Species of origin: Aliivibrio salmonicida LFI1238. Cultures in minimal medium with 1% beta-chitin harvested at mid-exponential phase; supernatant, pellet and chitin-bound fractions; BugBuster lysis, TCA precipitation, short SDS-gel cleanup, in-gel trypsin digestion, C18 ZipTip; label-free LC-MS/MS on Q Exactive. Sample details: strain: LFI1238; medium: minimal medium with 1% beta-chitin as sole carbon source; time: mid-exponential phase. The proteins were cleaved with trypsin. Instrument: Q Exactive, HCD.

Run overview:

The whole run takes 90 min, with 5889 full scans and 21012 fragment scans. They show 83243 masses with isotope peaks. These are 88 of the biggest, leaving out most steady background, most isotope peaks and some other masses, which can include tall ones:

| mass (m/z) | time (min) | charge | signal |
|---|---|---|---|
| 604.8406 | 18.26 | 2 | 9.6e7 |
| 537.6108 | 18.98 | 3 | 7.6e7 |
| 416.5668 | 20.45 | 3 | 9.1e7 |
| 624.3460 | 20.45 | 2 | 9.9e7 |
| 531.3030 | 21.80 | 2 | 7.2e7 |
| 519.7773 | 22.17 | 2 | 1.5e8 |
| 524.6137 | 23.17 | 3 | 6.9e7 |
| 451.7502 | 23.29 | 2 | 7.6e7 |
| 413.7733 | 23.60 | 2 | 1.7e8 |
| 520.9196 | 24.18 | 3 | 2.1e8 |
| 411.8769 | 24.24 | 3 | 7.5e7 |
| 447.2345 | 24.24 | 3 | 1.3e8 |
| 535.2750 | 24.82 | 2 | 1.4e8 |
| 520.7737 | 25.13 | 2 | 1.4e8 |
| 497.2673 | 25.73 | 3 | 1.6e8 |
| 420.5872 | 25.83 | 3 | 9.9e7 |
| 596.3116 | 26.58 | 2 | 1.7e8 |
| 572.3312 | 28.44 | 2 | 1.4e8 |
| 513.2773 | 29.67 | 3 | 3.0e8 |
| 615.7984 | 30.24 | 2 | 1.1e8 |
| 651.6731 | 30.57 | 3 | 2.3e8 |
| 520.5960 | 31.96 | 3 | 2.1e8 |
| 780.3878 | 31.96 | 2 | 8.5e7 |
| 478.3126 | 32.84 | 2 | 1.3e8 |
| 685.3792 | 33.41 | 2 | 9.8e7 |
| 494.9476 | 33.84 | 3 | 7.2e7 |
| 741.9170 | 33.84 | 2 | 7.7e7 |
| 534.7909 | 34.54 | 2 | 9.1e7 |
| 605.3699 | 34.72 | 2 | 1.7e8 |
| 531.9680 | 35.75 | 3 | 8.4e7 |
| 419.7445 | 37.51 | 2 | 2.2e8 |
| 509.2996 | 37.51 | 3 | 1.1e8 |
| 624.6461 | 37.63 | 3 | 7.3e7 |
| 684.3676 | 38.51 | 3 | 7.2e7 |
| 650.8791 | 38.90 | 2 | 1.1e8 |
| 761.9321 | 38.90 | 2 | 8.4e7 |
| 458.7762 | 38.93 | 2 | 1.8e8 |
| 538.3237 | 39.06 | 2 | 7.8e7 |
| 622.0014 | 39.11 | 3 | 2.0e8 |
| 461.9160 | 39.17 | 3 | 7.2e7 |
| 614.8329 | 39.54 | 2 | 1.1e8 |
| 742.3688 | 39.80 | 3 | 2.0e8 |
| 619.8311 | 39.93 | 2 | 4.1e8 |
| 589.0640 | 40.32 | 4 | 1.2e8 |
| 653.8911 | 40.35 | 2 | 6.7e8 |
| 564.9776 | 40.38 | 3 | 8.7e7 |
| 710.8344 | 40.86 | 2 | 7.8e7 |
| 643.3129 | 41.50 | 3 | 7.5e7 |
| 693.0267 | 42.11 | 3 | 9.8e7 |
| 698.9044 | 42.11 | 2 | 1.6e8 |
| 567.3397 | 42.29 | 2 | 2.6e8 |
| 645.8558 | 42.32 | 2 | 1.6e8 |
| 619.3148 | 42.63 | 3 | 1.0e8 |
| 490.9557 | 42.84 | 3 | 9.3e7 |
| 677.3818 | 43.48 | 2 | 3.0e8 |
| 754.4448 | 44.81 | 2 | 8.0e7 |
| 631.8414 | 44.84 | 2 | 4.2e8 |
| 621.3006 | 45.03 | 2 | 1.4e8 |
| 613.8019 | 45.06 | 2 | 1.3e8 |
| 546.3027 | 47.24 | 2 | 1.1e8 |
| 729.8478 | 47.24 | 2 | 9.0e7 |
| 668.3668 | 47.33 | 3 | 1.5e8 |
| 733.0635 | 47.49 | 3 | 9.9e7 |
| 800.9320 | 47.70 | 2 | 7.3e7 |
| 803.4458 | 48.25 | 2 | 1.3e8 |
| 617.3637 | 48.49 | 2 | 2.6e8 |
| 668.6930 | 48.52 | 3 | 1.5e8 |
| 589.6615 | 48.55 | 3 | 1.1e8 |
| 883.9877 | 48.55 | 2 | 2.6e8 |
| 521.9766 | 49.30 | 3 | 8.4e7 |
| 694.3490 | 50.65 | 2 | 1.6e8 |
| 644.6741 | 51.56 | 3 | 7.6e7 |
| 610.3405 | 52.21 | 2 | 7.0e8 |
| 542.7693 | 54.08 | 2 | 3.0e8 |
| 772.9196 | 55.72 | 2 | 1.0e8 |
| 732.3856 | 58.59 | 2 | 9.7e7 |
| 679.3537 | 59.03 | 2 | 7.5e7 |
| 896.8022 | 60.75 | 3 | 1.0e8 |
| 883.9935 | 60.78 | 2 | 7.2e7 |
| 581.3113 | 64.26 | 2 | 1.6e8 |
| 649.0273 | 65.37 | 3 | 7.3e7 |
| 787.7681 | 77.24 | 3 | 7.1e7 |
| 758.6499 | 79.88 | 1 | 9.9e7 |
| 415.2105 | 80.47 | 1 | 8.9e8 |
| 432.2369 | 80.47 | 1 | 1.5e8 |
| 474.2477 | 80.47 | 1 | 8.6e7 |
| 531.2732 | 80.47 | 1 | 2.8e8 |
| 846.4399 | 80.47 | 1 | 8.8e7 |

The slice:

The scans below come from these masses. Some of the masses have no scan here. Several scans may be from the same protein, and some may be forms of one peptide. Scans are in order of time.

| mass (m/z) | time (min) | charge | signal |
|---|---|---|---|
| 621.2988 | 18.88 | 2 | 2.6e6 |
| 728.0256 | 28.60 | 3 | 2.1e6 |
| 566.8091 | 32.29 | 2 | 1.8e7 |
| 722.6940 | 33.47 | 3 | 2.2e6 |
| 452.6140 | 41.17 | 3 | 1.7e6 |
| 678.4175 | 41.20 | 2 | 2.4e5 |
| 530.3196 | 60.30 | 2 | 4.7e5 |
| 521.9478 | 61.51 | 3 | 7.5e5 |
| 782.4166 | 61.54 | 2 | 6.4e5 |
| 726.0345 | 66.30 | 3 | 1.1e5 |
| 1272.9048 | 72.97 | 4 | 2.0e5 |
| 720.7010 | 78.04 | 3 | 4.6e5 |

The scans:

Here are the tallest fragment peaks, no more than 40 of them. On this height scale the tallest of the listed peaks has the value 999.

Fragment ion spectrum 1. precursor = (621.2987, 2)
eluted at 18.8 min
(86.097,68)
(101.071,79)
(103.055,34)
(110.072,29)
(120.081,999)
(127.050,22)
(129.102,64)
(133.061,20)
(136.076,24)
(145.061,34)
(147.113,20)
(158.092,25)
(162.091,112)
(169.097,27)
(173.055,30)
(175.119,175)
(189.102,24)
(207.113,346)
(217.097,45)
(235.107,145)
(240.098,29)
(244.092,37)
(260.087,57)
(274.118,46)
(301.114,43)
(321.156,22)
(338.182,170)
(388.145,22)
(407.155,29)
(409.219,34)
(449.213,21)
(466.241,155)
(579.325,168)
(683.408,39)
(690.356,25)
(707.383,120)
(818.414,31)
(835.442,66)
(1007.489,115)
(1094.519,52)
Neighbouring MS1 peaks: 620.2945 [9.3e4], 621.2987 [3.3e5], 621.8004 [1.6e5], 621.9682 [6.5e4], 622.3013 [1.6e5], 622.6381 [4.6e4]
Ranked matches:
1. FSGDQQLQYR 0.99
Protein: Lipoprotein (VSAL_I1297, B6EK32)
Fragment annotation: 86.097 is Imm-L/I; 101.071 is Imm-Q; 120.081 is Imm-F; 127.050 is internal-SG-H2O; 136.076 is Imm-Y; 145.061 is internal-SG; 158.092 is y1-NH3+; 173.055 is internal-GD; 175.119 is y1+; 207.113 is a2+; 217.097 is b2-H2O+; 235.107 is b2+; 244.092 is internal-DQ; 260.087 is internal-SGD; 274.118 is b3-H2O+; 301.114 is internal-GDQ; 321.156 is y2-NH3+; 338.182 is y2+; 388.145 is internal-SGDQ; 407.155 is b4+; 449.213 is y3-NH3+; 466.241 is y3+; 579.325 is y4+; 690.356 is y5-NH3+; 707.383 is y5+; 818.414 is y6-NH3+; 835.442 is y6+; 1007.489 is y8+; 1094.519 is y9+

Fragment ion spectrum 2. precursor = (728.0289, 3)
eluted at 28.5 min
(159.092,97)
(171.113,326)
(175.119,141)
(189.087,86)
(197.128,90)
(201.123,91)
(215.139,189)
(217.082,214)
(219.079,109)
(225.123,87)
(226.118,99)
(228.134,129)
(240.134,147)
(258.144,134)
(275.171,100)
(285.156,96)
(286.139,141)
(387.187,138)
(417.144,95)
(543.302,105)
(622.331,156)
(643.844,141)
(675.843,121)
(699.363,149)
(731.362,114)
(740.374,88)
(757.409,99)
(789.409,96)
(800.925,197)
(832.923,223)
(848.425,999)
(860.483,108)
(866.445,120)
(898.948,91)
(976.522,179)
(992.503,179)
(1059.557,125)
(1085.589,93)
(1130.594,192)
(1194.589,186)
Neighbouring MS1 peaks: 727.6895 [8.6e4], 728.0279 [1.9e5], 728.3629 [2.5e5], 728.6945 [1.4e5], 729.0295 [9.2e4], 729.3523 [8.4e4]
Ranked matches:
1. GLDTMSVQGVAM[Oxidation]KPEATQFR 0.99
Protein: Lipoprotein (VSAL_I1297, B6EK32)
Fragment annotation: 171.113 is b2+; 175.119 is y1+; 189.087 is internal-DT-CO; 217.082 is internal-DT; 219.079 is internal-MS; 228.134 is internal-VQ; 258.144 is a3+; 285.156 is internal-VQG; 286.139 is b3+; 387.187 is b4+; 622.331 is y5+; 643.844 is y12-CH4SO++; 675.843 is y12++; 731.362 is y13-NH3++; 757.409 is y14-CH4SO++; 789.409 is y14++; 800.925 is y15-CH4SO++; 832.923 is y15++; 848.425 is y7+; 976.522 is y8+; 1059.557 is y9-CH4SO+; 1130.594 is y10-CH4SO+; 1194.589 is y10+

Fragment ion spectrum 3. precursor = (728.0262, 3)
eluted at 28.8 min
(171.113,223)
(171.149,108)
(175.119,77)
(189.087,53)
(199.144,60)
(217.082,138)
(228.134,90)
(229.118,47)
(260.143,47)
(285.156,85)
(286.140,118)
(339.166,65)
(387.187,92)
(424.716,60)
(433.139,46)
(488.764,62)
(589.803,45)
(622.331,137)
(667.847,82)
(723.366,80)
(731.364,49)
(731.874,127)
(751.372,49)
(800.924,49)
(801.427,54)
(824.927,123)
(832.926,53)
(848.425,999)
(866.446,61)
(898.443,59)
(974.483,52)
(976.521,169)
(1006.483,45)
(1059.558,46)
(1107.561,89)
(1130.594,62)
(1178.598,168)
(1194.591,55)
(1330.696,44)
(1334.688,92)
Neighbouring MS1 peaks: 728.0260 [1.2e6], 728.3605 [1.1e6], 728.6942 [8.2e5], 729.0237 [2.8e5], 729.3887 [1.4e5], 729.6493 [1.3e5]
Same precursor as scan 2 and at about the same time. A modification may sit on another residue here, which would move the fragments between the two sites. Shared peaks include scan 2's b2+, b3+, b4+, y1+, y5+, y7+ and y8+.
Ranked matches:
1. GLDTM[Oxidation]SVQGVAMKPEATQFR 0.99
Protein: Lipoprotein (VSAL_I1297, B6EK32)
Fragment annotation: 171.113 is b2+; 175.119 is y1+; 189.087 is internal-DT-CO; 217.082 is internal-DT; 228.134 is internal-VQ; 229.118 is internal-LD; 260.143 is internal-MK; 285.156 is internal-VQG; 286.140 is b3+; 387.187 is b4+; 424.716 is y7++; 488.764 is y8++; 589.803 is y10++; 622.331 is y5+; 667.847 is y12++; 723.366 is y13-NH3++; 731.874 is y13++; 751.372 is y6+; 824.927 is y15++; 848.425 is y7+; 866.446 is y16-CH4SO++; 898.443 is y16++; 974.483 is y18-CH4SO++; 976.521 is y8+; 1006.483 is y18++; 1107.561 is y9+; 1178.598 is y10+; 1334.688 is y12+

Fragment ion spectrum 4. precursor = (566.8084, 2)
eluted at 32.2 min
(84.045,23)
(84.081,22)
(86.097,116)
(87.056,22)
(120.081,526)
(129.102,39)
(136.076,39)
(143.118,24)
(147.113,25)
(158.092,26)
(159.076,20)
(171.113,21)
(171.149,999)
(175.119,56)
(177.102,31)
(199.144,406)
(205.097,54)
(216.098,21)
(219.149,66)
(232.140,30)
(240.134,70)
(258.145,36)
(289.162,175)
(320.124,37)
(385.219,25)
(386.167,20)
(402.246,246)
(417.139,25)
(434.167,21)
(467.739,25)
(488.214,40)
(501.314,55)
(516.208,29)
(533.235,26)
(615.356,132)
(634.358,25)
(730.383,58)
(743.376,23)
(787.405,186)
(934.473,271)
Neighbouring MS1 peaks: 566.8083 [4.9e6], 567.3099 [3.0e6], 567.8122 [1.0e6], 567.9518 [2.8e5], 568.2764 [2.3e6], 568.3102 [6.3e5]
Ranked matches:
1. VVFGDNVLGGR 0.99
Protein: Lipoprotein (VSAL_I1297, B6EK32)
Fragment annotation: 86.097 is Imm-L/I; 87.056 is Imm-N; 120.081 is Imm-F; 143.118 is internal-LG-CO; 158.092 is y1-NH3+; 171.113 is internal-LG; 171.149 is a2+; 175.119 is y1+; 177.102 is internal-FG-CO; 199.144 is b2+; 205.097 is internal-FG; 232.140 is y2+; 289.162 is y3+; 320.124 is internal-FGD; 385.219 is b4-H2O+; 386.167 is internal-GDNV; 402.246 is y4+; 434.167 is internal-FGDN; 467.739 is y9++; 501.314 is y5+; 615.356 is y6+; 730.383 is y7+; 787.405 is y8+; 934.473 is y9+

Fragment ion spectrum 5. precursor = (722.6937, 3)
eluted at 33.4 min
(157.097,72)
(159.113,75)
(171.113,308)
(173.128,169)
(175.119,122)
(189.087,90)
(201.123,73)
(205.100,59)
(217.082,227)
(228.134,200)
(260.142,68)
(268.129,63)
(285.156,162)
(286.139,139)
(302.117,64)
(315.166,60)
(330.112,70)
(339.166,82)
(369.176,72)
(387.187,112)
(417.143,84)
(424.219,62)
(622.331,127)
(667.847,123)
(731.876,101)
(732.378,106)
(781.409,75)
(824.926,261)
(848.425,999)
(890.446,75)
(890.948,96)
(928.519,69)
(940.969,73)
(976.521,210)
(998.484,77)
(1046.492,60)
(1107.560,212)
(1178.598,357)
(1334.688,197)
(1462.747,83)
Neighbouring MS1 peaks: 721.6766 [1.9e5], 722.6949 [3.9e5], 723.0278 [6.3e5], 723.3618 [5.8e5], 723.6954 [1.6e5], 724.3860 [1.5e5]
Compared with scan 3, the neutral mass is about 16.00 Da lighter. Recurring here: that scan's y7+, y8+, y9+, y10+, y12+, y12++, y13++ and y15++. Shifted by that mass, divided by the ion's charge: scan 3's y16++ to 890.446, y18++ to 998.484.
Ranked matches:
1. GLDTMSVQGVAMKPEATQFR 0.99
Protein: Lipoprotein (VSAL_I1297, B6EK32)
Fragment annotation: 157.097 is internal-GV; 171.113 is b2+; 175.119 is y1+; 189.087 is internal-DT-CO; 217.082 is internal-DT; 228.134 is internal-VQ; 260.142 is internal-MK; 268.129 is b3-H2O+; 285.156 is internal-VQG; 286.139 is b3+; 315.166 is internal-SVQ; 369.176 is b4-H2O+; 387.187 is b4+; 622.331 is y5+; 667.847 is y12++; 731.876 is y13++; 732.378 is y13++ isotope; 781.409 is y14++; 824.926 is y15++; 848.425 is y7+; 890.446 is y16++; 890.948 is y16++ isotope; 940.969 is y17++; 976.521 is y8+; 998.484 is y18++; 1107.560 is y9+; 1178.598 is y10+; 1334.688 is y12+; 1462.747 is y13+

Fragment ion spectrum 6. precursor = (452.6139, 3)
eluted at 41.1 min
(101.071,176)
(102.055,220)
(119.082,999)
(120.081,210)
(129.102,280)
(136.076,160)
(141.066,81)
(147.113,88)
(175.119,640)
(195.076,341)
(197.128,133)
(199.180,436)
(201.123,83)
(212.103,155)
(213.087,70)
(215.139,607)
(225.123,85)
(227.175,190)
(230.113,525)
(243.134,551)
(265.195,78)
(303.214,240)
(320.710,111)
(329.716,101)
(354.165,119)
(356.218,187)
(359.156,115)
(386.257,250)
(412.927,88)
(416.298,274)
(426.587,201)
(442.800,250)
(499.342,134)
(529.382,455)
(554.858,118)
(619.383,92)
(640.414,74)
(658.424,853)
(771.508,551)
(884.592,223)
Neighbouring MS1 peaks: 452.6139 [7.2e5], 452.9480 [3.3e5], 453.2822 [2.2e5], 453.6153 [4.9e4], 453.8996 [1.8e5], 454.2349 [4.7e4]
Ranked matches:
1. TQELLIELLKR 0.99
Protein: HTH-type transcriptional regulator, TetR family (VSAL_I1527, B6ELA9)
Fragment annotation: 101.071 is Imm-Q; 102.055 is Imm-E; 175.119 is y1+; 199.180 is internal-LL-CO; 212.103 is b2-H2O+; 213.087 is b2-NH3+; 215.139 is internal-EL-CO; 225.123 is internal-EL-H2O; 227.175 is internal-LL; 230.113 is b2+; 243.134 is internal-EL; 265.195 is y4++; 303.214 is y2+; 320.710 is y5-H2O++; 329.716 is y5++; 356.218 is internal-ELL; 359.156 is b3+; 386.257 is y6++; 416.298 is y3+; 442.800 is y7++; 499.342 is y8++; 529.382 is y4+; 554.858 is y9-H2O++; 619.383 is y10-NH3++; 640.414 is y5-H2O+; 658.424 is y5+; 771.508 is y6+; 884.592 is y7+

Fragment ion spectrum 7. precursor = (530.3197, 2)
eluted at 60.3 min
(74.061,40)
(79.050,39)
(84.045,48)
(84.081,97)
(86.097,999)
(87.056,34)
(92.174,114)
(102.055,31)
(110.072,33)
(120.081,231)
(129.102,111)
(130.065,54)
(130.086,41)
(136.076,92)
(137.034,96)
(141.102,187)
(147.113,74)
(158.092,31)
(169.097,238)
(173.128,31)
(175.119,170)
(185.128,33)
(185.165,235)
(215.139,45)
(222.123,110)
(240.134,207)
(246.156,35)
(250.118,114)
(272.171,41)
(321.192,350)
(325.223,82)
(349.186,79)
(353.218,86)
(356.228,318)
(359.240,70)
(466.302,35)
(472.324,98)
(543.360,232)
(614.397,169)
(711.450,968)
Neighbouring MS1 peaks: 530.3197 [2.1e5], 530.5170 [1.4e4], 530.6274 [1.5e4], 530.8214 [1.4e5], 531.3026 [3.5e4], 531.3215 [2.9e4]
Ranked matches: unassigned

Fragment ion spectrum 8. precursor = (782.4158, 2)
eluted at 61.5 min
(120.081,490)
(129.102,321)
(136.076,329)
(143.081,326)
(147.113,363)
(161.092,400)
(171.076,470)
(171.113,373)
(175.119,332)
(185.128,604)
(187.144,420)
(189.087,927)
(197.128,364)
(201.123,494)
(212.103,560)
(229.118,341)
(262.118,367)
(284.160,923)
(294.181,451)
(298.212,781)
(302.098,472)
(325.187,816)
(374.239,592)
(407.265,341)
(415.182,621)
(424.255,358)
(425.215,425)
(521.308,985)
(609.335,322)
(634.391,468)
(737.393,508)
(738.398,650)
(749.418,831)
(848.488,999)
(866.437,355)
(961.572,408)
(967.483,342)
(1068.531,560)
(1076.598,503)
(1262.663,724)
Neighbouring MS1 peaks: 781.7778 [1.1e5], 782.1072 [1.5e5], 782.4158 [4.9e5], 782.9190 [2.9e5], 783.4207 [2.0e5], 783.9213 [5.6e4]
Ranked matches:
1. STIGEDIVDIFNIK 0.99
Protein: Flavodoxin (fldB, B6EMW7)
Fragment annotation: 120.081 is Imm-F; 129.102 is y1-H2O+; 147.113 is y1+; 161.092 is a2+; 171.076 is b2-H2O+; 171.113 is internal-IG; 189.087 is b2+; 201.123 is internal-DI-CO; 229.118 is internal-DI; 262.118 is internal-FN; 284.160 is b3-H2O+; 302.098 is internal-GED; 374.239 is y3+; 415.182 is internal-IGED; 521.308 is y4+; 634.391 is y5+; 749.418 is y6+; 848.488 is y7+; 961.572 is y8+; 1076.598 is y9+; 1262.663 is y11+

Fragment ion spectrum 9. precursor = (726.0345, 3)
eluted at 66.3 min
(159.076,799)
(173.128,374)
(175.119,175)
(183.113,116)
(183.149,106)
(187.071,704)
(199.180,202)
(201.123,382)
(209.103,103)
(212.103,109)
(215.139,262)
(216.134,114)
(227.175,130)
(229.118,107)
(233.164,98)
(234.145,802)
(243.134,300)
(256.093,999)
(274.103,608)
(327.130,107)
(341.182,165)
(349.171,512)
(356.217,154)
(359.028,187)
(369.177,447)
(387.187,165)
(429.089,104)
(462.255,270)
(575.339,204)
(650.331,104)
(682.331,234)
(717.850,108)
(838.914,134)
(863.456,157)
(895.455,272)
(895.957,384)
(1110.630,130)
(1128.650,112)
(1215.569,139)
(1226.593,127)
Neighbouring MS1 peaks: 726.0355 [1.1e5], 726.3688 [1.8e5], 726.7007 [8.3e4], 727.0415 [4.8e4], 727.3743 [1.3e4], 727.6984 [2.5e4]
Ranked matches:
1. DASLIELAHEM[Oxidation]FLDIIDSK 0.99
Protein: HTH-type transcriptional regulator, TetR family (VSAL_I1527, B6ELA9)
Fragment annotation: 159.076 is a2+; 173.128 is internal-SL-CO; 183.113 is internal-SL-H2O; 187.071 is b2+; 199.180 is internal-LI-CO; 201.123 is internal-SL; 209.103 is internal-AH; 215.139 is internal-IE-CO; 216.134 is y2-H2O+; 227.175 is internal-LI; 229.118 is internal-LD; 234.145 is y2+; 243.134 is internal-IE; 256.093 is b3-H2O+; 274.103 is b3+; 349.171 is y3+; 356.217 is internal-LIE; 369.177 is b4-H2O+; 387.187 is b4+; 462.255 is y4+; 575.339 is y5+; 650.331 is y11-CH4SO++; 682.331 is y11++; 717.850 is y12++; 838.914 is y14++; 863.456 is y15-CH4SO++; 895.455 is y15++; 895.957 is y15++ isotope

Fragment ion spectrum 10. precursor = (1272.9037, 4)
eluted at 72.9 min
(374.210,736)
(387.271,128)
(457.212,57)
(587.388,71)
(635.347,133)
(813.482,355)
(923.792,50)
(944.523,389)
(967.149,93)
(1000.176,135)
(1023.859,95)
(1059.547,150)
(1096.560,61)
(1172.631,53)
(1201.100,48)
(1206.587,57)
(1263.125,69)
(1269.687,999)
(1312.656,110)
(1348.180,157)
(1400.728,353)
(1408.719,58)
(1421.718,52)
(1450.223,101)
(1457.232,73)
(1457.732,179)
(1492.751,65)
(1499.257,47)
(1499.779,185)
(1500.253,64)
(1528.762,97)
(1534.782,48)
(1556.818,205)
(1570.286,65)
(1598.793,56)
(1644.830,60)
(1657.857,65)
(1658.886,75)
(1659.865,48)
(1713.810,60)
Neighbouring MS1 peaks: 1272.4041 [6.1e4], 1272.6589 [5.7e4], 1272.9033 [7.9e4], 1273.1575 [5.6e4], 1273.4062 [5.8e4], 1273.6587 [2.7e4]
Ranked matches: unknown

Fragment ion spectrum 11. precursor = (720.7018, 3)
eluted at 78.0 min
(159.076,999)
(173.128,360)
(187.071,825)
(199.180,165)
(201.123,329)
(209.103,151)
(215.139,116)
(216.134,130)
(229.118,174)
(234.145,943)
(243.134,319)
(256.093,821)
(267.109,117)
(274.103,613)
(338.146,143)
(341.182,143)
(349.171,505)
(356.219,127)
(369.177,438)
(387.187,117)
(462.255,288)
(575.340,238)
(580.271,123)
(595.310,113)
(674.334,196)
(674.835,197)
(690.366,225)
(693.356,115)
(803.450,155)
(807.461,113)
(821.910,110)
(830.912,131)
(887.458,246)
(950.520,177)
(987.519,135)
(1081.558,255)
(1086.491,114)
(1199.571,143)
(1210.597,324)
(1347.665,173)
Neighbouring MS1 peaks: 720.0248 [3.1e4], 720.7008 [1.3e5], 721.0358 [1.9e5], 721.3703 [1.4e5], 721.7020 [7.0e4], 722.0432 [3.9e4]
Against scan 9, the neutral mass is about 16.00 Da lighter. The peaks in common include that scan's b2+, b3+, b4+, y2+, y3+, y4+ and y5+. Shifted by that mass, divided by the ion's charge: that scan's y11++ to 674.334, y14++ to 830.912, y15++ to 887.458.
Ranked matches:
1. DASLIELAHEMFLDIIDSK 0.99
Protein: HTH-type transcriptional regulator, TetR family (VSAL_I1527, B6ELA9)
Fragment annotation: 159.076 is a2+; 173.128 is internal-SL-CO; 187.071 is b2+; 201.123 is internal-SL; 209.103 is internal-AH; 215.139 is internal-IE-CO; 216.134 is y2-H2O+; 229.118 is internal-LD; 234.145 is y2+; 243.134 is internal-IE; 256.093 is b3-H2O+; 267.109 is internal-HE; 274.103 is b3+; 338.146 is internal-AHE; 349.171 is y3+; 356.219 is internal-LIE; 369.177 is b4-H2O+; 387.187 is b4+; 462.255 is y4+; 575.340 is y5+; 674.334 is y11++; 674.835 is y11++ isotope; 690.366 is y6+; 803.450 is y7+; 821.910 is y14-H2O++; 830.912 is y14++; 887.458 is y15++; 950.520 is y8+; 987.519 is y17++; 1081.558 is y9+; 1347.665 is y11+

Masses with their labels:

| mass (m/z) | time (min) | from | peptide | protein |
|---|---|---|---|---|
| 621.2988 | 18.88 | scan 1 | FSGDQQLQYR | Lipoprotein (B6EK32) |
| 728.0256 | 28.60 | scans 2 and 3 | GLDTM[Oxidation]SVQGVAMKPEATQFR | Lipoprotein (B6EK32) |
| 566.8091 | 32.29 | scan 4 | VVFGDNVLGGR | Lipoprotein (B6EK32) |
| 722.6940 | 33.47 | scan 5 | GLDTMSVQGVAMKPEATQFR | Lipoprotein (B6EK32) |
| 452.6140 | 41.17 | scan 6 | TQELLIELLKR | HTH-type transcriptional regulator, TetR family (B6ELA9) |
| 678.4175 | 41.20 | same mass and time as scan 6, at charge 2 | TQELLIELLKR | HTH-type transcriptional regulator, TetR family (B6ELA9) |
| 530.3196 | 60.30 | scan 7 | unlabelled | - |
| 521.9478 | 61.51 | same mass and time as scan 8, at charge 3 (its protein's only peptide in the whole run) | STIGEDIVDIFNIK | fldB (rests on one peptide) |
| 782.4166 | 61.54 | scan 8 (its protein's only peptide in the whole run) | STIGEDIVDIFNIK | fldB (rests on one peptide) |
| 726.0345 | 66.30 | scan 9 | DASLIELAHEM[Oxidation]FLDIIDSK | HTH-type transcriptional regulator, TetR family (B6ELA9) |
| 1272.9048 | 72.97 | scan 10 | unlabelled | - |
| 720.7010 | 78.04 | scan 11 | DASLIELAHEMFLDIIDSK | HTH-type transcriptional regulator, TetR family (B6ELA9) |

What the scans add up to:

- Scans 1, 2, 3, 4 and 5: 3 peptides of Lipoprotein (VSAL_I1297, B6EK32). These scans cover residues 34-44, 69-78 and 103-122 of its 129 residues.
- Scans 6, 9 and 11: 2 peptides of HTH-type transcriptional regulator, TetR family (VSAL_I1527, B6ELA9). These scans cover residues 128-138 and 167-185 of its 185 residues.